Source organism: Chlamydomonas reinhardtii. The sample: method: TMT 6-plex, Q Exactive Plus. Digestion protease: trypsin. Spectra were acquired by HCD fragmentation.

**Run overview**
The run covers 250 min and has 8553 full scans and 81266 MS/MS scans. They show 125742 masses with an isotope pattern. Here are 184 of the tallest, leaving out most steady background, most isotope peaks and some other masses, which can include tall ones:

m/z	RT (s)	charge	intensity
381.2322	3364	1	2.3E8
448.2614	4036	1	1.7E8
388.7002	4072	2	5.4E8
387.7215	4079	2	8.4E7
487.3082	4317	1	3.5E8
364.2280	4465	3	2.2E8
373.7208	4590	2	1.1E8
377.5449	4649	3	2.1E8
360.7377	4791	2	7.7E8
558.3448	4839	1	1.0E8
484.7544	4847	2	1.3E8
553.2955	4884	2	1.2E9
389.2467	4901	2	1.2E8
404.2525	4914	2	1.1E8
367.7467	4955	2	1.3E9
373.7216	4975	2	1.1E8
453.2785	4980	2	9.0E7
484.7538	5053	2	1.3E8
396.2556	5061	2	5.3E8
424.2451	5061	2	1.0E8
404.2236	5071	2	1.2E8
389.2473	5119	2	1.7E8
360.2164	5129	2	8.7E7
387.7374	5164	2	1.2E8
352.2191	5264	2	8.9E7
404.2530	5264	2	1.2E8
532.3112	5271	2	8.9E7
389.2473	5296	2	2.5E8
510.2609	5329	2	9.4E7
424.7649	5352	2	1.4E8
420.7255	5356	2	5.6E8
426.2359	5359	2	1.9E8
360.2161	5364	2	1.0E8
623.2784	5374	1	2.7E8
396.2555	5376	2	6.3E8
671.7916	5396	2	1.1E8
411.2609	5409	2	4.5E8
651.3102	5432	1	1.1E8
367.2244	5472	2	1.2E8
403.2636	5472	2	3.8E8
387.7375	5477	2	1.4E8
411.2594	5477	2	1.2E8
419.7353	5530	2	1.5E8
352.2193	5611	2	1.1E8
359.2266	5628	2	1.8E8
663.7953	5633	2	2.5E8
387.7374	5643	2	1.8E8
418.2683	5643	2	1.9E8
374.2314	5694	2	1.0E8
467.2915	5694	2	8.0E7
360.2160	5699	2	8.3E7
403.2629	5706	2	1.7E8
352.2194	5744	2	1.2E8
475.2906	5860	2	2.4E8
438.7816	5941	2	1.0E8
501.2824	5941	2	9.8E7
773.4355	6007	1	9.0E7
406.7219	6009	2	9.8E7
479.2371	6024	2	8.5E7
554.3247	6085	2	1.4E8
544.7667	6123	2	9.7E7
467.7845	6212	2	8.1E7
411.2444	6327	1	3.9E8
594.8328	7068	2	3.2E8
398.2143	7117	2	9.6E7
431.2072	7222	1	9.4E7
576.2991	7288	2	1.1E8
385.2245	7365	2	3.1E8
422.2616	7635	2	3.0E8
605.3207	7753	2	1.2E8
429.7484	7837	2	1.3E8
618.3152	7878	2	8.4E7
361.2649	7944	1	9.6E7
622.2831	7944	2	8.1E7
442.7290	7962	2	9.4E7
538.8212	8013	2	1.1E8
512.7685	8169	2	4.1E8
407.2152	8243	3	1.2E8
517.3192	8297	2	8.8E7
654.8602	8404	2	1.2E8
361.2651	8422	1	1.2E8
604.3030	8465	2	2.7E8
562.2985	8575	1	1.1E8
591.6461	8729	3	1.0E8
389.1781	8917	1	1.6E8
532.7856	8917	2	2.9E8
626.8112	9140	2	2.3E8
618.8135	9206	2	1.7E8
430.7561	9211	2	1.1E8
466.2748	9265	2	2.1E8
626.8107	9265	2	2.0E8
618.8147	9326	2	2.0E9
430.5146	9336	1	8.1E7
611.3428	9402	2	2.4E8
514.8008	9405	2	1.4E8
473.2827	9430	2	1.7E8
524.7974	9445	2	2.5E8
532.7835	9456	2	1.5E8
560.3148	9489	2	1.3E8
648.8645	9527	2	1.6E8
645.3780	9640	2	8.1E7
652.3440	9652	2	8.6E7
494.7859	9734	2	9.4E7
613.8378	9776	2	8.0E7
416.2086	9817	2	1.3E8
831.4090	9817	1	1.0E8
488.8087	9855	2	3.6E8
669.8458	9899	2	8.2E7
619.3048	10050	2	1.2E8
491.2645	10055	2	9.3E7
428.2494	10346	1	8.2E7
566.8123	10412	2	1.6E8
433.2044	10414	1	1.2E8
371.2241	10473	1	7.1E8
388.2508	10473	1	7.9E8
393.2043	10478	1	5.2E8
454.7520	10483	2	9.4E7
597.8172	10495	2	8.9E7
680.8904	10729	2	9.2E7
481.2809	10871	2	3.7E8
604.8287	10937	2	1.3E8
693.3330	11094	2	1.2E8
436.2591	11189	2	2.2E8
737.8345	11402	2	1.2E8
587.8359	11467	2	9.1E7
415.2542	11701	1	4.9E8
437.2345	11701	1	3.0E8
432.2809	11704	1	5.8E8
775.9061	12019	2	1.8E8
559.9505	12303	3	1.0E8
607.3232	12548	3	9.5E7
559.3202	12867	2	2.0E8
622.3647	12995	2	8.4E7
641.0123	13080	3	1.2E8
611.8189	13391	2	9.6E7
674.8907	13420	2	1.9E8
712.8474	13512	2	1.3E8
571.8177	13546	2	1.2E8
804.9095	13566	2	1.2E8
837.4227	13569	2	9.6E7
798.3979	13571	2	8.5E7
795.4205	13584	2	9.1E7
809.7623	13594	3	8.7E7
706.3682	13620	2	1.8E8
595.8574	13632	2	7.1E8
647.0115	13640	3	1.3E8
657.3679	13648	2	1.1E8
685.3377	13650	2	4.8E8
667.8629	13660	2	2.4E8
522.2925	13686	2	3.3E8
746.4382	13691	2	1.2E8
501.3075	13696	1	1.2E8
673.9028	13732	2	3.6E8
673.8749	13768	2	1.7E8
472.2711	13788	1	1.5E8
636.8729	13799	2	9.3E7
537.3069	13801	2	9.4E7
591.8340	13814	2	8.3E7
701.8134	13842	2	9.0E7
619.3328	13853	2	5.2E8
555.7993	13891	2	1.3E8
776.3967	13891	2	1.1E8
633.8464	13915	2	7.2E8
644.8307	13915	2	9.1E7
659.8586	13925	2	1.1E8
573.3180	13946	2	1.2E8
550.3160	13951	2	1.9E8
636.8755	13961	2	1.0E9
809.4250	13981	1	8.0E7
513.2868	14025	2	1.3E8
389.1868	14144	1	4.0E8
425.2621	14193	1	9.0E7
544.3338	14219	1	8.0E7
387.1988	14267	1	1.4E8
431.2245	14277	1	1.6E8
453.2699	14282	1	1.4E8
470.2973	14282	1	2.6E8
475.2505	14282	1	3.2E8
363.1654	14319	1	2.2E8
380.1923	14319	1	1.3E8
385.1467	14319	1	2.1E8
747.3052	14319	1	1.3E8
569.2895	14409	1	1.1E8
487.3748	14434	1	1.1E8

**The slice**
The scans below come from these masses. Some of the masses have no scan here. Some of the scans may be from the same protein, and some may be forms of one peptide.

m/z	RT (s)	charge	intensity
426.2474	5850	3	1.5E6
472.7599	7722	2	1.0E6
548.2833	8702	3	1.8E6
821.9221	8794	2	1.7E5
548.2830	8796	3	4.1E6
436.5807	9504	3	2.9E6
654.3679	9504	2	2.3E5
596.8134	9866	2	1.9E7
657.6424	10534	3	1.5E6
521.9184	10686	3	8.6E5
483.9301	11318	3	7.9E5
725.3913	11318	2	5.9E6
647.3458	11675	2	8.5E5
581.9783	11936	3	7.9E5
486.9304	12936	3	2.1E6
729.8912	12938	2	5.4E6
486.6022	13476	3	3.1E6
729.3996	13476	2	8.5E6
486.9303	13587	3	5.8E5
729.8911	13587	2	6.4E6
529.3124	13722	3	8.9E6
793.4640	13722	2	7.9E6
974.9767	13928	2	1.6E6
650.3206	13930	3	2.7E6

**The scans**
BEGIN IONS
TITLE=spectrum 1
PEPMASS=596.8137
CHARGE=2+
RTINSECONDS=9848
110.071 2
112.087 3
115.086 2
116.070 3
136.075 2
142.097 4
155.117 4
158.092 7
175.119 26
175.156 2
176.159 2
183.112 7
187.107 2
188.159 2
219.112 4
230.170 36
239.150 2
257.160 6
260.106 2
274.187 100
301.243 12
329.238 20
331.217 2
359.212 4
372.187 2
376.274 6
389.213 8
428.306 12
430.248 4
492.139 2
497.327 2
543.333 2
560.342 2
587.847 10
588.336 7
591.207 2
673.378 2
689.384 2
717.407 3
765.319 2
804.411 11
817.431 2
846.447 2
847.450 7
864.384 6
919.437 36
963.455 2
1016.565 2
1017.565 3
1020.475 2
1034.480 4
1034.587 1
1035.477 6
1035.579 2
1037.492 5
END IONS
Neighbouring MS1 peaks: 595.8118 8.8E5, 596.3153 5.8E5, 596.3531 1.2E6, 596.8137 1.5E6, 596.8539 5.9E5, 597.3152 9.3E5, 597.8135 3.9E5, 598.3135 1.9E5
Top hit: [+229.1629]-VVC[+57.0215]TDDVR (0.99)
From: Dynein axonemal heavy chain 7 (CHLRE_02g141606v5, A0A2K3E486)
Peaks accounted for: y1 175.119, y2 274.187, y3 389.213, y6 765.319, y7 864.384, b1 329.238, b2 428.306, b3 588.336, b4 689.384, b5 804.411, b6 919.437, y1-NH3 158.092, y2-NH3 257.160, y3-NH3 372.187, a1 301.243, a3 560.342, internal-VC[+57.0215] 260.106, internal-C[+57.0215]TDD 492.139, imm(R-NH3) 112.087, intact tag 230.170

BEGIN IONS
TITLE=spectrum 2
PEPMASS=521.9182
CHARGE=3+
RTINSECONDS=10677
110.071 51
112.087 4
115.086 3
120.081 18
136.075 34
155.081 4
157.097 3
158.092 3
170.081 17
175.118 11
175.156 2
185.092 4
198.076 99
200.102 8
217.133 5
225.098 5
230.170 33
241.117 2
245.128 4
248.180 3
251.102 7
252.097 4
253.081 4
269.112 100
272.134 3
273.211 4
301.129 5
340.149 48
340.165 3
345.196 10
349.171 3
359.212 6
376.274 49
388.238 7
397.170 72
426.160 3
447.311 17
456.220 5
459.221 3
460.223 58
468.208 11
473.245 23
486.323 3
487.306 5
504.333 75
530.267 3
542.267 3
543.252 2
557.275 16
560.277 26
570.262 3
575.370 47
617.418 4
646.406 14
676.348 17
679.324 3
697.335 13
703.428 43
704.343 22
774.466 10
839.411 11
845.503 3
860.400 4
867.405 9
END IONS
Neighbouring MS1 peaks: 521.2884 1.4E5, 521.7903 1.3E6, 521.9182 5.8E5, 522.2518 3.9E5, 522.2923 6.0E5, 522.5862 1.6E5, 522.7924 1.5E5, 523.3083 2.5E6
Top hit: [+229.1629]-DDPFYHSPSNR (0.99)
From: Dynein axonemal heavy chain 7 (CHLRE_02g141606v5, A0A2K3E486)
Peaks accounted for: y1 175.118, y4 473.245, y5 560.277, y6 697.335, y6^2 349.171, y7 860.400, b1 345.196, b2 460.223, b3 557.275, b4 704.343, b5 867.405, y1-NH3 158.092, y2-NH3 272.134, y4-NH3 456.220, y5-H2O 542.267, y5-NH3 543.252, y6-H2O 679.324, y6-H2O^2 340.165, a4 676.348, a5 839.411, imm(H) 110.071, imm(R-NH3) 112.087, imm(F) 120.081, imm(Y) 136.075, intact tag 230.170

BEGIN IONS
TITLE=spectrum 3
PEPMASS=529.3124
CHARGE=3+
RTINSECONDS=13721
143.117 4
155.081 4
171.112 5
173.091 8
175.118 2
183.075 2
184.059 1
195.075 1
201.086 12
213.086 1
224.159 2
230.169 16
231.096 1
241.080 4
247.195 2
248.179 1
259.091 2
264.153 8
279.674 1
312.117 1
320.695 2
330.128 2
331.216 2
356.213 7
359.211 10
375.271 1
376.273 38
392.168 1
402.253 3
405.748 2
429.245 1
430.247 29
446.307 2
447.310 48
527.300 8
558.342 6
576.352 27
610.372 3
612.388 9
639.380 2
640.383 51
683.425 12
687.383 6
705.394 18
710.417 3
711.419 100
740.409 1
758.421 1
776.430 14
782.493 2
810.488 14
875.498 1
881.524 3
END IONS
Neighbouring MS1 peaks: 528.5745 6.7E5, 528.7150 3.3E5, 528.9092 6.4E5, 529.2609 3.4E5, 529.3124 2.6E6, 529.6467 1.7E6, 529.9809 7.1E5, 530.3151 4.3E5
Top hit: [+229.1629]-EAPLAVAEEAK[+229.1629] (0.99)
From: Dynein axonemal heavy chain 7 (CHLRE_02g141606v5, A0A2K3E486)
Peaks accounted for: y1 376.273, y2 447.310, y2^2 224.159, y3 576.352, y4 705.394, y5 776.430, y6 875.498, b1 359.211, b2 430.247, b3 527.300, b4 640.383, b5 711.419, b6 810.488, b7 881.524, y3-H2O 558.342, y3-H2O^2 279.674, y4-H2O 687.383, y5-H2O 758.421, y6-H2O^2 429.245, a1 331.216, a2 402.253, a4 612.388, a5 683.425, a6 782.493, internal-AV-CO 143.117, internal-AV 171.112, internal-AE-CO 173.091, internal-AE-H2O 183.075, internal-AE 201.086, internal-EE-CO 231.096, internal-EE-H2O 241.080, internal-EE 259.091, internal-AEE-H2O 312.117, internal-AEE 330.128, intact tag 230.169

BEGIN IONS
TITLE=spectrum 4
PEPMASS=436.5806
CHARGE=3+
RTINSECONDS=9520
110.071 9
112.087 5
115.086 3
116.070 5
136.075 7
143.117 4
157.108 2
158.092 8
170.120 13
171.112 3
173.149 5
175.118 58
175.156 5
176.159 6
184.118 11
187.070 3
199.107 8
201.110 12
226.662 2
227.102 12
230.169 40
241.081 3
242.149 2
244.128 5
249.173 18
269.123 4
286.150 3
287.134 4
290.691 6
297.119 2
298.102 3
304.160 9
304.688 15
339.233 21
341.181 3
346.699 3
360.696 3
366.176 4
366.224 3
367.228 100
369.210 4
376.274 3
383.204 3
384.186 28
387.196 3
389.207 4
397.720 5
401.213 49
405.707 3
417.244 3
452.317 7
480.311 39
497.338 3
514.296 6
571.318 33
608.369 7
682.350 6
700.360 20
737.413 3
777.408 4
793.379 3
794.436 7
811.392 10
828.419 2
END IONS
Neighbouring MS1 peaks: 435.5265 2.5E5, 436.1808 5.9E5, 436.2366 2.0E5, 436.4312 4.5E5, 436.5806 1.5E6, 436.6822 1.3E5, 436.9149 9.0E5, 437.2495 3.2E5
Top hit: [+229.1629]-HLQEGLPER (0.99)
From: Dynein axonemal heavy chain 7 (CHLRE_02g141606v5, A0A2K3E486)
Peaks accounted for: y1 175.118, y2 304.160, y3 401.213, y3^2 201.110, y4 514.296, y5 571.318, y6 700.360, y7 828.419, b1 367.228, b1^2 184.118, b2 480.311, b3 608.369, b3^2 304.688, b4 737.413, b4^2 369.210, b5 794.436, b5^2 397.720, y1-H2O 157.108, y1-NH3 158.092, y2-H2O 286.150, y2-NH3 287.134, y3-H2O 383.204, y3-NH3 384.186, y6-H2O 682.350, y7-NH3 811.392, y7-H2O^2 405.707, b4-NH3^2 360.696, b5-NH3 777.408, b5-NH3^2 389.207, a1 339.233, a2 452.317, internal-GL-CO 143.117, internal-GL 171.112, internal-EG 187.070, internal-PE-CO 199.107, internal-PE 227.102, internal-LQ 242.149, imm(H) 110.071, imm(R-NH3) 112.087, intact tag 230.169

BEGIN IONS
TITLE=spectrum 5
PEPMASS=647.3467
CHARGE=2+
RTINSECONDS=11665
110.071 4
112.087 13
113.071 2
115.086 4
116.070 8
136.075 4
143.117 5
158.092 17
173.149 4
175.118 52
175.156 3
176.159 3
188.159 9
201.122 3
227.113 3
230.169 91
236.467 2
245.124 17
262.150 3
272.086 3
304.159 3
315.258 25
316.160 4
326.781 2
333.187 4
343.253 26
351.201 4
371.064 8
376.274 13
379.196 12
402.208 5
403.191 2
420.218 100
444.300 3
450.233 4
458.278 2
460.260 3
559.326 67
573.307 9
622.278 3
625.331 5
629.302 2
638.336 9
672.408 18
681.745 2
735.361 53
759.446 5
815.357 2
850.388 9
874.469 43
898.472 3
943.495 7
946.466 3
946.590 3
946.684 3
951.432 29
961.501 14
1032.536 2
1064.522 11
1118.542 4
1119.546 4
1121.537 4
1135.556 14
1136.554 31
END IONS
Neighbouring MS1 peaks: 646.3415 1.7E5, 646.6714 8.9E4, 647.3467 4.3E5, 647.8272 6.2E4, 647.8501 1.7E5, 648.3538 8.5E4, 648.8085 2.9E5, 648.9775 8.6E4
Top hit: [+229.1629]-ITDISDSASR (0.99)
From: Dynein axonemal heavy chain 7 (CHLRE_02g141606v5, A0A2K3E486)
Peaks accounted for: y1 175.118, y2 262.150, y3 333.187, y4 420.218, y6 622.278, y7 735.361, y8 850.388, y9 951.432, b1 343.253, b2 444.300, b3 559.326, b4 672.408, b5 759.446, b6 874.469, b7 961.501, b8 1032.536, y1-NH3 158.092, y2-NH3 245.124, y3-NH3 316.160, y4-H2O 402.208, y4-NH3 403.191, b7-H2O 943.495, a1 315.258, p-H2O^2 638.336, internal-IS 201.122, imm(R-NH3) 112.087, intact tag 230.169

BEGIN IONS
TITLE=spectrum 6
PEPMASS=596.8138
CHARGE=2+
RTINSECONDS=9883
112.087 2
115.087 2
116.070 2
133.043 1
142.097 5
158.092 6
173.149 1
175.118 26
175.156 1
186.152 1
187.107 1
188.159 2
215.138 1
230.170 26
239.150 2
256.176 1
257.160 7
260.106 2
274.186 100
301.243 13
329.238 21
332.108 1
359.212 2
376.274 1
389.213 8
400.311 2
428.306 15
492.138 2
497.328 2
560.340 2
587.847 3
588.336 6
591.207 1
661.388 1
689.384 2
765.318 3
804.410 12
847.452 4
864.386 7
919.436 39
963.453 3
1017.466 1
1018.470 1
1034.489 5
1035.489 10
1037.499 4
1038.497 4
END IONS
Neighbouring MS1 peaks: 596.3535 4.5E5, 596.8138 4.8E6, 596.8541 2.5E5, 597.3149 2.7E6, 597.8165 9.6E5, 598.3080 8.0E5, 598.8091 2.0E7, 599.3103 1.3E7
The same precursor as scan 1. The peaks in common include scan 1's b4, b5, b6, y1, y2, y3, y6 and y7.
Top hit: [+229.1629]-VVC[+57.0215]TDDVR (0.99)
From: Dynein axonemal heavy chain 7 (CHLRE_02g141606v5, A0A2K3E486)
Peaks accounted for: y1 175.118, y2 274.186, y3 389.213, y6 765.318, y7 864.386, b1 329.238, b2 428.306, b3 588.336, b4 689.384, b5 804.410, b6 919.436, y1-NH3 158.092, y2-H2O 256.176, y2-NH3 257.160, a1 301.243, a2 400.311, a3 560.340, a4 661.388, internal-VC[+57.0215] 260.106, internal-TDD 332.108, internal-C[+57.0215]TDD 492.138, imm(R-NH3) 112.087, imm(C(cam)) 133.043, intact tag 230.170

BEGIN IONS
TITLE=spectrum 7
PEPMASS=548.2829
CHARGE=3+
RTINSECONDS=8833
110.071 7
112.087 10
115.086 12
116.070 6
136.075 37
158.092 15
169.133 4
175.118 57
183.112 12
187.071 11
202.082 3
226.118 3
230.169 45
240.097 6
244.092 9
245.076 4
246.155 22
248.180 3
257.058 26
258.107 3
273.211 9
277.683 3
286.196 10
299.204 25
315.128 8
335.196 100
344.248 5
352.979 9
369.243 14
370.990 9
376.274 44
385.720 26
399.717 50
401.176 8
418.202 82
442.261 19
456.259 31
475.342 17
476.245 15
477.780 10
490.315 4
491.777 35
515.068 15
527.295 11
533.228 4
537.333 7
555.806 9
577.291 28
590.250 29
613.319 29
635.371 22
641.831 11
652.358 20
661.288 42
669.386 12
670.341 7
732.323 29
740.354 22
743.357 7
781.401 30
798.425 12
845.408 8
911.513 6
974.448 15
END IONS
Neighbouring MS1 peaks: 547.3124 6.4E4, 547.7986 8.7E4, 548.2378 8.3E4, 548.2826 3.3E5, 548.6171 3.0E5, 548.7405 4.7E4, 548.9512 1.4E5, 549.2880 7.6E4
Top hit: [+229.1629]-RPADELAAGDGGER (0.99)
From: Dynein axonemal heavy chain 7 (CHLRE_02g141606v5, A0A2K3E486)
Peaks accounted for: y1 175.118, y4 418.202, y5 533.228, y6 590.250, y7 661.288, y8 732.323, y9 845.408, y10 974.448, b3^2 277.683, b4 669.386, b4^2 335.196, b5 798.425, b5^2 399.717, b6 911.513, b6^2 456.259, b7^2 491.777, b8^2 527.295, b9^2 555.806, b10^2 613.319, b11^2 641.831, b12^2 670.341, y1-NH3 158.092, y4-NH3 401.176, b3-NH3 537.333, b4-NH3 652.358, b5-NH3 781.401, internal-AD 187.071, internal-AGD 244.092, internal-DE 245.076, internal-AAGD 315.128, imm(R-NH3) 112.087, intact tag 230.169

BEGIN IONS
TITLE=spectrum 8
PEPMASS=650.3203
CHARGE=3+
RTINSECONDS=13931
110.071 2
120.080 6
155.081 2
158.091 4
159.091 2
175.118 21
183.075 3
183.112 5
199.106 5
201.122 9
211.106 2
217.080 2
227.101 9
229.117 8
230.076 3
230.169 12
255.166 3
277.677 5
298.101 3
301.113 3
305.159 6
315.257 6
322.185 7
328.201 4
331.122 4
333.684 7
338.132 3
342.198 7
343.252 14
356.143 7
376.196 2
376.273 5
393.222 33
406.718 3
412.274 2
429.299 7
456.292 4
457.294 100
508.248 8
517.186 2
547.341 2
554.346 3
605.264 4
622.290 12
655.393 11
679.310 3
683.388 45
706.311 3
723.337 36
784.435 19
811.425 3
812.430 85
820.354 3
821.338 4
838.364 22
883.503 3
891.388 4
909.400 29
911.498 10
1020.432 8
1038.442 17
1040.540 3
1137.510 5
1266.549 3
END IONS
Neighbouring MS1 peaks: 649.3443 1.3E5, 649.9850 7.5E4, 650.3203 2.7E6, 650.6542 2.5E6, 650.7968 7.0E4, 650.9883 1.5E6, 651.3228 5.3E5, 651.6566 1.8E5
Top hit: [+229.1629]-LNPEEVEADTNDAFR (0.99)
From: Dynein axonemal heavy chain 7 (CHLRE_02g141606v5, A0A2K3E486)
Peaks accounted for: y1 175.118, y2 322.185, y3 393.222, y4 508.248, y5 622.290, y6 723.337, y7 838.364, y8 909.400, y9 1038.442, y10 1137.510, y11 1266.549, b1 343.252, b2 457.294, b3 554.346, b4 683.388, b5 812.430, b6 911.498, b7 1040.540, y1-NH3 158.091, y2-NH3 305.159, y3-NH3 376.196, y5-NH3 605.264, y6-NH3 706.311, y7-H2O 820.354, y7-NH3 821.338, y8-H2O 891.388, y9-H2O 1020.432, a1 315.257, a2 429.299, a4 655.393, a5 784.435, a6 883.503, internal-PE-CO 199.106, internal-EV-CO 201.122, internal-EV-H2O 211.106, internal-DT 217.080, internal-PE 227.101, internal-EV 229.117, internal-ND 230.076, internal-NDA 301.113, internal-DTN 331.122, internal-PEE-H2O 338.132, internal-PEE 356.143, imm(F) 120.080, intact tag 230.169

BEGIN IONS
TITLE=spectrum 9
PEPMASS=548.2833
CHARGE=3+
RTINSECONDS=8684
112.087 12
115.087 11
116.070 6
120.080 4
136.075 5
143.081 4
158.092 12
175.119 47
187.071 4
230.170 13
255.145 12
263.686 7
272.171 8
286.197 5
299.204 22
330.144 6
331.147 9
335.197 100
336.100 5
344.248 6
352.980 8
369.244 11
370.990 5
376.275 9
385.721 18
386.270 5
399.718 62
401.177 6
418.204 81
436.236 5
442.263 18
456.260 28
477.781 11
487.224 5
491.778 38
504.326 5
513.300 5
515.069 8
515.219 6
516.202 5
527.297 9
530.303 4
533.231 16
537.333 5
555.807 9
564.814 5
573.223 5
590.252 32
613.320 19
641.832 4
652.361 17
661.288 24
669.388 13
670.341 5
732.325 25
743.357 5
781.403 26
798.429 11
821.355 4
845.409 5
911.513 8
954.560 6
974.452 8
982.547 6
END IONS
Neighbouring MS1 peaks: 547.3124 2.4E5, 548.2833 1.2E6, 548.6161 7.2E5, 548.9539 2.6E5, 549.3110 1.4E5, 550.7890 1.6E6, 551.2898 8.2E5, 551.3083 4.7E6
The same precursor as scan 7, but 2 min earlier. Shared peaks include that scan's y1, y4, y5, y6, y7, y8, y9 and y10.
Top hit: [+229.1629]-RPADELAAGDGGER (0.99)
From: Dynein axonemal heavy chain 7 (CHLRE_02g141606v5, A0A2K3E486)
Peaks accounted for: y1 175.119, y4 418.204, y5 533.231, y6 590.252, y7 661.288, y7^2 331.147, y8 732.325, y9 845.409, y10 974.452, b1 386.270, b4 669.388, b4^2 335.197, b5 798.429, b5^2 399.718, b6 911.513, b6^2 456.260, b7 982.547, b7^2 491.778, b8^2 527.297, b9^2 555.807, b10^2 613.320, b11^2 641.832, b12^2 670.341, y1-NH3 158.092, y4-NH3 401.177, y5-H2O 515.219, y5-NH3 516.202, y6-NH3 573.223, b3-NH3 537.333, b4-NH3 652.361, b5-NH3 781.403, a7 954.560, internal-AA-CO 115.087, internal-AA 143.081, internal-AD 187.071, imm(R-NH3) 112.087, intact tag 230.170

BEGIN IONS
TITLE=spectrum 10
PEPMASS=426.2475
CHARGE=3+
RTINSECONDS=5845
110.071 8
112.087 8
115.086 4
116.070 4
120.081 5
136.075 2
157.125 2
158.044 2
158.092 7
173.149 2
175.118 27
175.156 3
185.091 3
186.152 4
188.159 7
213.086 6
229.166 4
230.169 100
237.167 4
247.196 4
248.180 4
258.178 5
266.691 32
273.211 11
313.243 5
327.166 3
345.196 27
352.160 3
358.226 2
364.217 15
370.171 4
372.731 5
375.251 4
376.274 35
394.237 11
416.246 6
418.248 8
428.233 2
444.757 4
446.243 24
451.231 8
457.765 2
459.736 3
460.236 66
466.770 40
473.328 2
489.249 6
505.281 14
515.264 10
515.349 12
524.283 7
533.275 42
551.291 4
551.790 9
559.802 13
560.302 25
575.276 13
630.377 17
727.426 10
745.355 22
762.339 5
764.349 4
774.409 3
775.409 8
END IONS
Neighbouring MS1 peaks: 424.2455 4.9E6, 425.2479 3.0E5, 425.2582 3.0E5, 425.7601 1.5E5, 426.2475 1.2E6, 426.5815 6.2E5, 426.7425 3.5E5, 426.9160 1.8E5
Top hit: [+229.1629]-DTSPDRK[+229.1629] (0.99)
From: Dynein axonemal heavy chain 7 (CHLRE_02g141606v5, A0A2K3E486)
Peaks accounted for: y1 376.274, y2^2 266.691, y4^2 372.731, y5^2 416.246, y6^2 466.770, b1 345.196, b2 446.243, b3 533.275, b5 745.355, b6^2 451.231, y2-NH3 515.349, y2-NH3^2 258.178, y3-NH3 630.377, y4-NH3 727.426, y4-NH3^2 364.217, y6-H2O^2 457.765, b2-H2O 428.233, b3-H2O 515.264, a2 418.248, a3 505.281, internal-SP 185.091, internal-PD 213.086, imm(R-NH3) 112.087, intact tag 230.169

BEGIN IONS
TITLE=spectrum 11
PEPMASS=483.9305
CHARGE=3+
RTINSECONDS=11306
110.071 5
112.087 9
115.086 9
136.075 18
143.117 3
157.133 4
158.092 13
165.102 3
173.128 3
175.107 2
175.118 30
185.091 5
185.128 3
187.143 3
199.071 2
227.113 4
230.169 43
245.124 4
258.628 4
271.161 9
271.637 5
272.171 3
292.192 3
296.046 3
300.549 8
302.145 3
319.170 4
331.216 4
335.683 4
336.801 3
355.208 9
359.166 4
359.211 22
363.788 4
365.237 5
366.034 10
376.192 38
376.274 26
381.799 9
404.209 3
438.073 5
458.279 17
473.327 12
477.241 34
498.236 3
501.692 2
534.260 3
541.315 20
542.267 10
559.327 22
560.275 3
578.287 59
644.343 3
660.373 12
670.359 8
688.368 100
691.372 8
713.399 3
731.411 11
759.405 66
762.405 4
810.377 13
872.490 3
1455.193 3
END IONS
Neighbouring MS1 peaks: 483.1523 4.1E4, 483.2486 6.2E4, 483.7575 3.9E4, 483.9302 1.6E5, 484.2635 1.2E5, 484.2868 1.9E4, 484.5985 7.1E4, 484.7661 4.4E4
Top hit: [+229.1629]-EVTEAITTGGSR (0.99)
From: Dynein axonemal heavy chain 7 (CHLRE_02g141606v5, A0A2K3E486)
Peaks accounted for: y1 175.118, y3 319.170, y4 376.192, y5 477.241, y6 578.287, y7 691.372, y8 762.405, b1 359.211, b2 458.279, b3 559.327, b4 688.368, b5 759.405, b6 872.490, y1-NH3 158.092, y2-NH3 245.124, y3-NH3 302.145, y4-NH3 359.166, y6-H2O 560.275, b3-H2O 541.315, b4-H2O 670.359, a1 331.216, a4 660.373, a5 731.411, internal-AI-CO 157.133, internal-AI 185.128, imm(R-NH3) 112.087, intact tag 230.169

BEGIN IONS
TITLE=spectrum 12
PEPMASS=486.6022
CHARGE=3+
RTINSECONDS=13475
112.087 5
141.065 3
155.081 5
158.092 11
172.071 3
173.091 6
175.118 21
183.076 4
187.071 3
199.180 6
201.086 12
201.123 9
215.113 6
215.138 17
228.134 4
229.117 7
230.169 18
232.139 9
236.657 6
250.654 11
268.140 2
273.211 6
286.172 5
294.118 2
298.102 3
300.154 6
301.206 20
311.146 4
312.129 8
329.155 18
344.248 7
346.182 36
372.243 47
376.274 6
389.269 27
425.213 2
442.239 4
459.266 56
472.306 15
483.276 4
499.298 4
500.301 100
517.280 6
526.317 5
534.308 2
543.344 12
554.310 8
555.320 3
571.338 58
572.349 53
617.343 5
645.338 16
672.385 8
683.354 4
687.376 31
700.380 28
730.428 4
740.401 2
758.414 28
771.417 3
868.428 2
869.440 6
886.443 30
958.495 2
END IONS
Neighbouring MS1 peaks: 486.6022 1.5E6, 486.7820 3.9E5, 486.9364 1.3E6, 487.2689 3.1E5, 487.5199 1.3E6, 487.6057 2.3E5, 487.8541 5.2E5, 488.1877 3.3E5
Top hit: [+229.1629]-AAQAEADLINGR (0.99)
From: Dynein axonemal heavy chain 7 (CHLRE_02g141606v5, A0A2K3E486)
Peaks accounted for: y1 175.118, y2 232.139, y3 346.182, y4 459.266, y5 572.349, y6 687.376, y7 758.414, y9 958.495, b1 301.206, b2 372.243, b3 500.301, b4 571.338, b5 700.380, b6 771.417, b7 886.443, y1-NH3 158.092, y2-NH3 215.113, y3-NH3 329.155, y4-NH3 442.239, y5-NH3 555.320, y7-H2O 740.401, y8-H2O 869.440, b3-NH3 483.276, b4-NH3 554.310, b5-NH3 683.354, b7-H2O 868.428, a1 273.211, a2 344.248, a3 472.306, a4 543.344, a5 672.385, internal-NG 172.071, internal-AE-CO 173.091, internal-AE-H2O 183.076, internal-AD 187.071, internal-AE 201.086, internal-DL-CO 201.123, internal-IN 228.134, internal-DL 229.117, internal-ADL 300.154, imm(R-NH3) 112.087, intact tag 230.169

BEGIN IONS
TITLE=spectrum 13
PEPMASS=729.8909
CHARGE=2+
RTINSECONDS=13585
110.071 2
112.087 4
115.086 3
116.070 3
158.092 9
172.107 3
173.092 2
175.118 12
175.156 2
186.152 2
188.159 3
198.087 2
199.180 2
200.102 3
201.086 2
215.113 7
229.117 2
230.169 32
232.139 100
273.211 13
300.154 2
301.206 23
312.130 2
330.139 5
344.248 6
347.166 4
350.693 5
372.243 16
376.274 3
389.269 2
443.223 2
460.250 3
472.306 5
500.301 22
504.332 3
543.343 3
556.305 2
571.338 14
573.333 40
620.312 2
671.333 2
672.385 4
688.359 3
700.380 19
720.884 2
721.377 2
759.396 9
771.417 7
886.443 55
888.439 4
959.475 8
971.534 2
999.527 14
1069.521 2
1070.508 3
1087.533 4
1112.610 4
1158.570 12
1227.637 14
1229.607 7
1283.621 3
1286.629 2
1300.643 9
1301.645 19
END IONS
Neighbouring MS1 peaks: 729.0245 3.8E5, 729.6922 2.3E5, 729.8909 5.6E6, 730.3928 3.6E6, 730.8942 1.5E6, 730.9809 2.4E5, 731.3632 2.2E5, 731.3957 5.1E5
Relative to scan 12, this peptide measures about 0.98 Da heavier. Recurring here: that scan's b2, b3, b4, b5, b6, b7, y1 and y2. Moved by the same mass: that scan's y3 to 347.166, y4 to 460.250, y5 to 573.333, y6 to 688.359, y7 to 759.396.
Top hit: [+229.1629]-AAQAEADLIN[+0.9840]GR (0.99)
From: Dynein axonemal heavy chain 7 (CHLRE_02g141606v5, A0A2K3E486)
Peaks accounted for: y1 175.118, y2 232.139, y3 347.166, y4 460.250, y5 573.333, y6 688.359, y7 759.396, y8 888.439, y9 959.475, y10 1087.533, y11 1158.570, b1 301.206, b2 372.243, b3 500.301, b4 571.338, b5 700.380, b6 771.417, b7 886.443, b8 999.527, b9 1112.610, b10 1227.637, y1-NH3 158.092, y2-NH3 215.113, y3-NH3 330.139, y4-NH3 443.223, y5-NH3 556.305, y6-NH3 671.333, y10-H2O 1069.521, y10-NH3 1070.508, a1 273.211, a2 344.248, a3 472.306, a4 543.343, a5 672.385, a8 971.534, p-H2O^2 720.884, p-NH3^2 721.377, internal-AQ-CO 172.107, internal-AE-CO 173.092, internal-AQ 200.102, internal-AE 201.086, internal-DL 229.117, internal-ADL 300.154, imm(R-NH3) 112.087, intact tag 230.169

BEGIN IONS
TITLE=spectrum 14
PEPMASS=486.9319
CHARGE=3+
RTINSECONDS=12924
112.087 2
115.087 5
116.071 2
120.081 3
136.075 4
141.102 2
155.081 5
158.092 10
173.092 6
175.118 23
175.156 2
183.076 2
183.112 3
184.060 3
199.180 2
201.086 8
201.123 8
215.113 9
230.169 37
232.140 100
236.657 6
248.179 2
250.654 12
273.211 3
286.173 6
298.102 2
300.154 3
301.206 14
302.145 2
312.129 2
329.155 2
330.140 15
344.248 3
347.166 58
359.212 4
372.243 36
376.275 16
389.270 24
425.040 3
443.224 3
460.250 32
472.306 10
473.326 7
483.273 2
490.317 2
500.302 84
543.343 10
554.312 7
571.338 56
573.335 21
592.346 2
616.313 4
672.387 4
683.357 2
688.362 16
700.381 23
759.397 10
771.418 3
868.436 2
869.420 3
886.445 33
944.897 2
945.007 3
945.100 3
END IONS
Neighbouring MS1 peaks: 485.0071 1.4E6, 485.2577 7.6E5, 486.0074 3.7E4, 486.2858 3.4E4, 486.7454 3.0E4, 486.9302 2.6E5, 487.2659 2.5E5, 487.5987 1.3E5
Same neutral mass as scan 13, at another charge, but 11 min earlier. The peaks in common include scan 13's b7, y1, y2, y3, y4, y5, y6 and y7.
Top hit: [+229.1629]-AAQAEADLIN[+0.9840]GR (0.99)
From: Dynein axonemal heavy chain 7 (CHLRE_02g141606v5, A0A2K3E486)
Peaks accounted for: y1 175.118, y2 232.140, y3 347.166, y4 460.250, y5 573.335, y6 688.362, y7 759.397, b1 301.206, b2 372.243, b3 500.302, b4 571.338, b5 700.381, b6 771.418, b7 886.445, y1-NH3 158.092, y2-NH3 215.113, y3-H2O 329.155, y3-NH3 330.140, y4-NH3 443.224, b3-NH3 483.273, b4-NH3 554.312, b5-NH3 683.357, b7-H2O 868.436, b7-NH3 869.420, a1 273.211, a2 344.248, a3 472.306, a4 543.343, a5 672.387, internal-AE-CO 173.092, internal-AE-H2O 183.076, internal-AE 201.086, internal-ADL 300.154, imm(R-NH3) 112.087, intact tag 230.169

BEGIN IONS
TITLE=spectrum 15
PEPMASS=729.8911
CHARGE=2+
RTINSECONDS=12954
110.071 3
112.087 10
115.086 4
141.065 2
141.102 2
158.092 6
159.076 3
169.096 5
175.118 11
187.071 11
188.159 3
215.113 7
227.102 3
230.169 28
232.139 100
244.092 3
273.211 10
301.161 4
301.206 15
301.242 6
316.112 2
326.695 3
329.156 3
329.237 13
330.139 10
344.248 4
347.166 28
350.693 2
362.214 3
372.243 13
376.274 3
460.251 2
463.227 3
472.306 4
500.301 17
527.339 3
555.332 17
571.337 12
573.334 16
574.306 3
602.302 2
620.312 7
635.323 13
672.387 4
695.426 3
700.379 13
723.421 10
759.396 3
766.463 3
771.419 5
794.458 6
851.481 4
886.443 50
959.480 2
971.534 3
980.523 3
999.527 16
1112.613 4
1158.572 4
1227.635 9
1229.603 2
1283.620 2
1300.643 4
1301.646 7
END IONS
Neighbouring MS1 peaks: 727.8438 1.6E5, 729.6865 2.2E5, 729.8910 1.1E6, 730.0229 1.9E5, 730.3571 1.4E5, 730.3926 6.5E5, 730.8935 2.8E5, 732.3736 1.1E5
Same precursor as scan 13, but 11 min earlier. Shared peaks include scan 13's y1, y2, y3, y4, y5, y7, y9 and y11.
Top hit: [+229.1629]-AAQAEADLIN[+0.9840]GR (0.99)
From: Dynein axonemal heavy chain 7 (CHLRE_02g141606v5, A0A2K3E486)
Peaks accounted for: y1 175.118, y2 232.139, y3 347.166, y4 460.251, y5 573.334, y7 759.396, y9 959.480, y11 1158.572, b1 301.206, b2 372.243, b3 500.301, b4 571.337, b5 700.379, b6 771.419, b7 886.443, b8 999.527, b9 1112.613, b10 1227.635, y1-NH3 158.092, y2-NH3 215.113, y3-H2O 329.156, y3-NH3 330.139, a1 273.211, a2 344.248, a3 472.306, a5 672.387, a8 971.534, internal-AD-CO 159.076, internal-AD 187.071, internal-EAD 316.112, imm(R-NH3) 112.087, intact tag 230.169

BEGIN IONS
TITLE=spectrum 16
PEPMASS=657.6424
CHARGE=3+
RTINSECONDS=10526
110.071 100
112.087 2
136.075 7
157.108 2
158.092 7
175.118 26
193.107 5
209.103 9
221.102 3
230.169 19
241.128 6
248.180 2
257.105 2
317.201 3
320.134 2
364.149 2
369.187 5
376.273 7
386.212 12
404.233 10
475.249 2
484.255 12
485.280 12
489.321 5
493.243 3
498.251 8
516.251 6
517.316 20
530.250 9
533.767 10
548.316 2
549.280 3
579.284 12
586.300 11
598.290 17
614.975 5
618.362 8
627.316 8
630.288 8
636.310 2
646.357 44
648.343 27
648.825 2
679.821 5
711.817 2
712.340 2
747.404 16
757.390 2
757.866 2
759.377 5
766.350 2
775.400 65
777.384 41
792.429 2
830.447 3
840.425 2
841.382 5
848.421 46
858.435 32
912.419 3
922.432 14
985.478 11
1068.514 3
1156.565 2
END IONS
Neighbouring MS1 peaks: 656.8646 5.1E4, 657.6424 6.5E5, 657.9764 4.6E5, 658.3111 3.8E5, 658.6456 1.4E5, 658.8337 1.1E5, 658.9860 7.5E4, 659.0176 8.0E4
Top hit: [+229.1629]-SSLEEM[+15.9949]HAEYVGAM[+15.9949]R (0.99)
From: Dynein axonemal heavy chain 7 (CHLRE_02g141606v5, A0A2K3E486)
Peaks accounted for: y1 175.118, y5 549.280, y6 712.340, y7 841.382, y8 912.419, b1 317.201, b2 404.233, b3 517.316, b4 646.357, b5 775.400, b6 922.432, b7^2 530.250, b9^2 630.288, b10^2 711.817, y1-H2O 157.108, y1-NH3 158.092, y4-CH4SO 386.212, y5-CH4SO 485.280, y6-CH4SO 648.343, y7-CH4SO 777.384, y8-CH4SO 848.421, y9-CH4SO 985.478, b5-H2O 757.390, b6-CH4SO 858.435, a3 489.321, a4 618.362, a5 747.404, p-CH4SO^3 636.310, internal-HA 209.103, internal-AEY 364.149, imm(H) 110.071, imm(R-NH3) 112.087, imm(Y) 136.075, intact tag 230.169

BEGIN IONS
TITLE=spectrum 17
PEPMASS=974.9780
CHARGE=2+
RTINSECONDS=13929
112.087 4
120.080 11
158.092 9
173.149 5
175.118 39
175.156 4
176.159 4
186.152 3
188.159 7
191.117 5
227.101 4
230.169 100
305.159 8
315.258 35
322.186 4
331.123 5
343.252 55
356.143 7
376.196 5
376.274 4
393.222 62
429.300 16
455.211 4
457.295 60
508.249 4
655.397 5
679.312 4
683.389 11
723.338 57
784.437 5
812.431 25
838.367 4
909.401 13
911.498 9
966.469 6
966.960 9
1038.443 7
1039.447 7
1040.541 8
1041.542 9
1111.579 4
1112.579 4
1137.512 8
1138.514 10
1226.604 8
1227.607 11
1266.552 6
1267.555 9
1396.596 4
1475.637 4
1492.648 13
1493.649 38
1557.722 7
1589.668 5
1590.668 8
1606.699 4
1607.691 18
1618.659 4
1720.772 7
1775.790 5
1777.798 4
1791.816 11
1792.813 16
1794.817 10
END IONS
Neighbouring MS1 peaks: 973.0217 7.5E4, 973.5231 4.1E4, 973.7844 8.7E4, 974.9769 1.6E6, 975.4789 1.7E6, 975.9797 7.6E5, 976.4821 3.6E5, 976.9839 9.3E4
Same neutral mass as scan 8, at another charge and at about the same time. Shared peaks include scan 8's y3, y4, y6, y7, y8, y9, y10 and y11.
Top hit: [+229.1629]-LNPEEVEADTNDAFR (0.99)
From: Dynein axonemal heavy chain 7 (CHLRE_02g141606v5, A0A2K3E486)
Peaks accounted for: y1 175.118, y2 322.186, y3 393.222, y4 508.249, y6 723.338, y7 838.367, y8 909.401, y9 1038.443, y10 1137.512, y11 1266.552, y13 1492.648, y14 1606.699, b1 343.252, b2 457.295, b4 683.389, b5 812.431, b6 911.498, b7 1040.541, b8 1111.579, b9 1226.604, y1-NH3 158.092, y2-NH3 305.159, y3-NH3 376.196, y14-NH3 1589.668, a1 315.258, a2 429.300, a4 655.397, a5 784.437, internal-PE 227.101, internal-DTN 331.123, internal-PEE 356.143, internal-PEEV 455.211, imm(R-NH3) 112.087, imm(F) 120.080, intact tag 230.169, y9 13C 1039.447, b7 13C 1041.542, b8 13C 1112.579, y10 13C 1138.514, b9 13C 1227.607, y14-NH3 13C 1590.668

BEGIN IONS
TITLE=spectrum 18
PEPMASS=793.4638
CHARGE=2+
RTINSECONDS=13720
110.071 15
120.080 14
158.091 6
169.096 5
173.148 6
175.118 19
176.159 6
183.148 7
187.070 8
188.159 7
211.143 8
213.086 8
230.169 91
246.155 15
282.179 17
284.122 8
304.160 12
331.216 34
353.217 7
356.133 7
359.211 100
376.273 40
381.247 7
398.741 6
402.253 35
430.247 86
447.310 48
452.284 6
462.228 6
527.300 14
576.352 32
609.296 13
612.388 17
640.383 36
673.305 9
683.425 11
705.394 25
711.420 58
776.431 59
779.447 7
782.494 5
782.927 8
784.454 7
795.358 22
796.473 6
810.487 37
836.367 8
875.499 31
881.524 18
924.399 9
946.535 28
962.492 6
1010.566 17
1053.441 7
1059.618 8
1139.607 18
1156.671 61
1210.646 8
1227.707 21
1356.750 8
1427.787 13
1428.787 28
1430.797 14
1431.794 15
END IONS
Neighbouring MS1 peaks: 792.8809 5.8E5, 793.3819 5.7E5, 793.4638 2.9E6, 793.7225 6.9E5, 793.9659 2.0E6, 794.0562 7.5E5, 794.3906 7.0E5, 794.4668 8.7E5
Same neutral mass as scan 3, in a different charge state and at about the same time. The peaks in common include scan 3's b6, b7, y1, y2, y3, y4, y5 and y6.
Top hit: [+229.1629]-EAPLAVAEEAK[+229.1629] (0.99)
From: Dynein axonemal heavy chain 7 (CHLRE_02g141606v5, A0A2K3E486)
Peaks accounted for: y1 376.273, y2 447.310, y3 576.352, y4 705.394, y5 776.431, y6 875.499, y7 946.535, y8 1059.618, y9 1156.671, y10 1227.707, b1 359.211, b2 430.247, b3 527.300, b4 640.383, b5 711.420, b6 810.487, b7 881.524, b8 1010.566, b9 1139.607, b10 1210.646, a1 331.216, a2 402.253, a4 612.388, a5 683.425, a6 782.494, p-H2O^2 784.454, internal-AP 169.096, internal-PL-CO 183.148, internal-PL 211.143, internal-APL 282.179, internal-APLA 353.217, internal-PLAV 381.247, internal-PLAVA 452.284, intact tag 230.169

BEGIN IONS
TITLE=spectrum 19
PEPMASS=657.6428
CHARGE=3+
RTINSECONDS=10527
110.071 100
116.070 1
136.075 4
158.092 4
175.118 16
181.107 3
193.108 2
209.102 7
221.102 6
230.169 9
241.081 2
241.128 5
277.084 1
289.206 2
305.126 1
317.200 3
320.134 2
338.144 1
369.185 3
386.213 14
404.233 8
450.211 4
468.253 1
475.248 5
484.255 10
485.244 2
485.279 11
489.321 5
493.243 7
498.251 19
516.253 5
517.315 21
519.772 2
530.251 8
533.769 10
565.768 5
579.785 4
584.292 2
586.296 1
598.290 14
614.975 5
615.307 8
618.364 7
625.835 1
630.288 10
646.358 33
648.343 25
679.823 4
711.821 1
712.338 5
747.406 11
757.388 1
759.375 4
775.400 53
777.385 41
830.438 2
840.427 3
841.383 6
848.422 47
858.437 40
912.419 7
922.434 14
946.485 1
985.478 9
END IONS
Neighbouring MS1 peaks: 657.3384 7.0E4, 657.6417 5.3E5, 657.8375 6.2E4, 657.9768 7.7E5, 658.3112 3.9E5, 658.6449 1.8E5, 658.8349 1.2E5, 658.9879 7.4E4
Same precursor as scan 16 and at about the same time. Recurring here: scan 16's b6, b7^2, b9^2, b10^2, y1, y6, y7 and y8.
Top hit: [+229.1629]-SSLEEM[+15.9949]HAEYVGAM[+15.9949]R (0.99)
From: Dynein axonemal heavy chain 7 (CHLRE_02g141606v5, A0A2K3E486)
Peaks accounted for: y1 175.118, y4 450.211, y6 712.338, y7 841.383, y8 912.419, b1 317.200, b2 404.233, b3 517.315, b4 646.358, b5 775.400, b6 922.434, b7^2 530.251, b8^2 565.768, b9^2 630.288, b10^2 711.821, y1-NH3 158.092, y2-NH3 305.126, y4-CH4SO 386.213, y5-CH4SO 485.279, y6-CH4SO 648.343, y7-CH4SO 777.385, y8-CH4SO 848.422, y9-CH4SO 985.478, b5-H2O 757.388, b6-CH4SO 858.437, a1 289.206, a3 489.321, a4 618.364, a5 747.406, internal-HA-CO 181.107, internal-HA 209.102, internal-EM[+15.9949] 277.084, internal-HAE-H2O 320.134, internal-HAE 338.144, imm(H) 110.071, imm(Y) 136.075, intact tag 230.169

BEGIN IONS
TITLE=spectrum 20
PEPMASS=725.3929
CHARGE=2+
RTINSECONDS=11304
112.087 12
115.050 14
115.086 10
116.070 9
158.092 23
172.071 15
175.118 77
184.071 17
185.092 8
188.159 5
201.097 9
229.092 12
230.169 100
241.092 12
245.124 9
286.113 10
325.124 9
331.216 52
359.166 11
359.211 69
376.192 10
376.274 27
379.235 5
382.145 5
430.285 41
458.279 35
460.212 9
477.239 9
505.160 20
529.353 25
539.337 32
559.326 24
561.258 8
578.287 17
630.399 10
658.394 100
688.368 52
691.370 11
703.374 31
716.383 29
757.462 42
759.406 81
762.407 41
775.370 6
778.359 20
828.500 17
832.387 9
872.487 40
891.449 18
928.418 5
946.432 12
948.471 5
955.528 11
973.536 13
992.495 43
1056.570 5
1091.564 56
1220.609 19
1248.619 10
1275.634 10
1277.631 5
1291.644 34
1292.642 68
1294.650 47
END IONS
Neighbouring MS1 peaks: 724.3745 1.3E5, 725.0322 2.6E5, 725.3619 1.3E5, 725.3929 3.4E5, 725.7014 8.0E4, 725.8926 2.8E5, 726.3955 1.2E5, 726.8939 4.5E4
The same neutral mass as scan 11, in a different charge state and at about the same time. Shared peaks include scan 11's b5, b6, y1, y4, y5, y6, y7 and y8.
Top hit: [+229.1629]-EVTEAITTGGSR (0.99)
From: Dynein axonemal heavy chain 7 (CHLRE_02g141606v5, A0A2K3E486)
Peaks accounted for: y1 175.118, y4 376.192, y5 477.239, y6 578.287, y7 691.370, y8 762.407, y9 891.449, y10 992.495, y11 1091.564, b1 359.211, b2 458.279, b3 559.326, b4 688.368, b5 759.406, b6 872.487, b7 973.536, y1-NH3 158.092, y2-NH3 245.124, y4-NH3 359.166, y5-NH3 460.212, y6-NH3 561.258, b7-H2O 955.528, b8-H2O 1056.570, a1 331.216, a2 430.285, p-H2O^2 716.383, internal-GG 115.050, imm(R-NH3) 112.087, intact tag 230.169

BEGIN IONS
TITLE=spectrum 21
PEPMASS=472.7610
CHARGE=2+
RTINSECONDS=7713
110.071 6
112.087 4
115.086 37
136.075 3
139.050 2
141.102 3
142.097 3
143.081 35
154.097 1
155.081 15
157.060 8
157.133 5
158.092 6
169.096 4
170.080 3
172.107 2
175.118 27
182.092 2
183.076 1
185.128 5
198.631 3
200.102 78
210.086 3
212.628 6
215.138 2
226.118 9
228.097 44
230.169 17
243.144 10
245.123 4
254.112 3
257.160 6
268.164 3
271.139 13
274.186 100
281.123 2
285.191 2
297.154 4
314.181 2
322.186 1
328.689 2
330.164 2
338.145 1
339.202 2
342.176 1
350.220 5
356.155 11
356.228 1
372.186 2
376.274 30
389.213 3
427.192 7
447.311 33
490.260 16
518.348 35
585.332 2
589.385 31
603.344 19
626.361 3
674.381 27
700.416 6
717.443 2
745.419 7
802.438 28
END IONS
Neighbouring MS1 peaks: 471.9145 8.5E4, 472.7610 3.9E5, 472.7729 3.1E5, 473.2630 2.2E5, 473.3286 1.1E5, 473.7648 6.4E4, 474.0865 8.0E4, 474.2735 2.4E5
Top hit: AAGAALTDVR (0.99)
From: Dynein axonemal heavy chain 7 (CHLRE_02g141606v5, A0A2K3E486)
Peaks accounted for: y1 175.118, y2 274.186, y3 389.213, y4 490.260, y5 603.344, y6 674.381, y7 745.419, y8 802.438, b2 143.081, b3 200.102, b4 271.139, b5 342.176, y1-NH3 158.092, y2-NH3 257.160, y3-NH3 372.186, y5-H2O 585.332, y6-H2O^2 328.689, b3-H2O 182.092, a2 115.086, a3 172.107, a4 243.144, a5 314.181, internal-AL-CO 157.133, internal-AL 185.128, internal-LT 215.138, internal-LTD 330.164, imm(R-NH3) 112.087

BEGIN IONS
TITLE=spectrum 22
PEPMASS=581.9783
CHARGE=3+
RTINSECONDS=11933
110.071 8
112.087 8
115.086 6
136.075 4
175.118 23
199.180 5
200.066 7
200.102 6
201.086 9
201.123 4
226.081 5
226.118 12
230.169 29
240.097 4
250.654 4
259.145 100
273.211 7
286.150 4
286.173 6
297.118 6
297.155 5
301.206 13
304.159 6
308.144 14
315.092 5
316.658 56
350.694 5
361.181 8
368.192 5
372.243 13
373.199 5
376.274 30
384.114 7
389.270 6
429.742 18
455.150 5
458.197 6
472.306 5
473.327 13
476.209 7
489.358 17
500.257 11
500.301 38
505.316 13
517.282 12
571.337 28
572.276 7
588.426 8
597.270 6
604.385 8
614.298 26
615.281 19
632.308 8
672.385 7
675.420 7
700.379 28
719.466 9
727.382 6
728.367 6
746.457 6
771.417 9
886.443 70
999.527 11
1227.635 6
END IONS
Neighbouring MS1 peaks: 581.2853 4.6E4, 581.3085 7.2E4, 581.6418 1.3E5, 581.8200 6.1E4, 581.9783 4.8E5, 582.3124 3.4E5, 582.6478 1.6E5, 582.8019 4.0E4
Relative to scan 14, this peptide measures about 285.14 Da heavier. The peaks in common include that scan's b1, b2, b3, b4, b5, b6, b7 and y1. Moved by the same mass: scan 14's y2 to 517.282 (y4 here), y3 to 632.308 (y5 here).
Top hit: [+229.1629]-AAQAEADLIN[+0.9840]GRER (0.99)
From: Dynein axonemal heavy chain 7 (CHLRE_02g141606v5, A0A2K3E486)
Peaks accounted for: y1 175.118, y2 304.159, y4 517.282, y4^2 259.145, y5 632.308, y5^2 316.658, y6^2 373.199, y7^2 429.742, b1 301.206, b2 372.243, b3 500.301, b4 571.337, b5 700.379, b6 771.417, b7 886.443, b8 999.527, b10 1227.635, y2-H2O 286.150, y4-NH3 500.257, y5-H2O 614.298, y5-NH3 615.281, y5-NH3^2 308.144, y6-H2O 727.382, y6-NH3 728.367, a1 273.211, a3 472.306, a5 672.385, internal-AQ 200.102, internal-AE 201.086, internal-N[+0.9840]GRE 458.197, imm(R-NH3) 112.087, intact tag 230.169

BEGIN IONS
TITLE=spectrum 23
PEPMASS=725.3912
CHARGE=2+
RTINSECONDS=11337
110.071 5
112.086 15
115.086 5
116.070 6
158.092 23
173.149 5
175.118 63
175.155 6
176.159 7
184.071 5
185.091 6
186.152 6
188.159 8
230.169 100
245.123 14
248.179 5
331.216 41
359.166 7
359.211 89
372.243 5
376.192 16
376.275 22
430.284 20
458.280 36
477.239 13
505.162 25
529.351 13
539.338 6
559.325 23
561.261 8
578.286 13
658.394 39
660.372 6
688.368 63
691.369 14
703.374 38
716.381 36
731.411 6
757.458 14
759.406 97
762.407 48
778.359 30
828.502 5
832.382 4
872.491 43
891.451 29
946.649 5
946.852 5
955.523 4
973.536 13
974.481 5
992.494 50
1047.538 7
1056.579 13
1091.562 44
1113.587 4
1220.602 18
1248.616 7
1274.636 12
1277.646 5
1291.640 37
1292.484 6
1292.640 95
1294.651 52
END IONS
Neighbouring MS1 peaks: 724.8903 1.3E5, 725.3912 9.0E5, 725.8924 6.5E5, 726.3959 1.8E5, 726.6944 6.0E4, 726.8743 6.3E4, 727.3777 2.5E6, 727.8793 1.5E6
The same neutral mass as scan 11, at another charge. The peaks in common include scan 11's b5, b6, y1, y4, y5, y6, y7 and y8.
Top hit: [+229.1629]-EVTEAITTGGSR (0.99)
From: Dynein axonemal heavy chain 7 (CHLRE_02g141606v5, A0A2K3E486)
Peaks accounted for: y1 175.118, y4 376.192, y5 477.239, y6 578.286, y7 691.369, y8 762.407, y9 891.451, y10 992.494, y11 1091.562, b1 359.211, b2 458.280, b3 559.325, b4 688.368, b5 759.406, b6 872.491, b7 973.536, y1-NH3 158.092, y2-NH3 245.123, y4-NH3 359.166, y6-NH3 561.261, y10-H2O 974.481, b7-H2O 955.523, b8-H2O 1056.579, b9-H2O 1113.587, a1 331.216, a2 430.284, a4 660.372, a5 731.411, p-H2O^2 716.381, imm(R-NH3) 112.086, intact tag 230.169

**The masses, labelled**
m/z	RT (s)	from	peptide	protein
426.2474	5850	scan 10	[+229.1629]-DTSPDRK[+229.1629]	Dynein axonemal heavy chain 7 (A0A2K3E486)
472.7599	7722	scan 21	AAGAALTDVR	Dynein axonemal heavy chain 7 (A0A2K3E486)
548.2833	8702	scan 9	[+229.1629]-RPADELAAGDGGER	Dynein axonemal heavy chain 7 (A0A2K3E486)
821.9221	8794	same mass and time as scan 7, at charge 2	[+229.1629]-RPADELAAGDGGER	Dynein axonemal heavy chain 7 (A0A2K3E486)
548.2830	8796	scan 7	[+229.1629]-RPADELAAGDGGER	Dynein axonemal heavy chain 7 (A0A2K3E486)
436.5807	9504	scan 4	[+229.1629]-HLQEGLPER	Dynein axonemal heavy chain 7 (A0A2K3E486)
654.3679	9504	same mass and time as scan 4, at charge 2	[+229.1629]-HLQEGLPER	Dynein axonemal heavy chain 7 (A0A2K3E486)
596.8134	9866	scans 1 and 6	[+229.1629]-VVC[+57.0215]TDDVR	Dynein axonemal heavy chain 7 (A0A2K3E486)
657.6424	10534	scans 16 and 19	[+229.1629]-SSLEEM[+15.9949]HAEYVGAM[+15.9949]R	Dynein axonemal heavy chain 7 (A0A2K3E486)
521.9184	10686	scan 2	[+229.1629]-DDPFYHSPSNR	Dynein axonemal heavy chain 7 (A0A2K3E486)
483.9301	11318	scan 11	[+229.1629]-EVTEAITTGGSR	Dynein axonemal heavy chain 7 (A0A2K3E486)
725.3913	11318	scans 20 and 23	[+229.1629]-EVTEAITTGGSR	Dynein axonemal heavy chain 7 (A0A2K3E486)
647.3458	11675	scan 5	[+229.1629]-ITDISDSASR	Dynein axonemal heavy chain 7 (A0A2K3E486)
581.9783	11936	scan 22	[+229.1629]-AAQAEADLIN[+0.9840]GRER	Dynein axonemal heavy chain 7 (A0A2K3E486)
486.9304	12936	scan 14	[+229.1629]-AAQAEADLIN[+0.9840]GR	Dynein axonemal heavy chain 7 (A0A2K3E486)
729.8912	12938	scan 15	[+229.1629]-AAQAEADLIN[+0.9840]GR	Dynein axonemal heavy chain 7 (A0A2K3E486)
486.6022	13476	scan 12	[+229.1629]-AAQAEADLINGR	Dynein axonemal heavy chain 7 (A0A2K3E486)
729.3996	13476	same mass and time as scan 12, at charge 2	[+229.1629]-AAQAEADLINGR	Dynein axonemal heavy chain 7 (A0A2K3E486)
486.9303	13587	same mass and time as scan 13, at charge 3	[+229.1629]-AAQAEADLIN[+0.9840]GR	Dynein axonemal heavy chain 7 (A0A2K3E486)
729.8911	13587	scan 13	[+229.1629]-AAQAEADLIN[+0.9840]GR	Dynein axonemal heavy chain 7 (A0A2K3E486)
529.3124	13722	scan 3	[+229.1629]-EAPLAVAEEAK[+229.1629]	Dynein axonemal heavy chain 7 (A0A2K3E486)
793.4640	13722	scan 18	[+229.1629]-EAPLAVAEEAK[+229.1629]	Dynein axonemal heavy chain 7 (A0A2K3E486)
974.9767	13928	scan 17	[+229.1629]-LNPEEVEADTNDAFR	Dynein axonemal heavy chain 7 (A0A2K3E486)
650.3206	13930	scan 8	[+229.1629]-LNPEEVEADTNDAFR	Dynein axonemal heavy chain 7 (A0A2K3E486)

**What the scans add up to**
- Scans 1, 2, 3, 4, 5, 6, 7, 8, 9, 10, 11, 12, 13, 14, 15, 16, 17, 18, 19, 20, 21, 22 and 23: 13 peptides of Dynein axonemal heavy chain 7 (CHLRE_02g141606v5, A0A2K3E486). These scans cover residues 97-107, 140-149, 203-216, 287-301, 648-655, 841-854, 901-915, 935-945, 1005-1014, 1312-1323, 1811-1817 and 2120-2128 of its 4152 residues.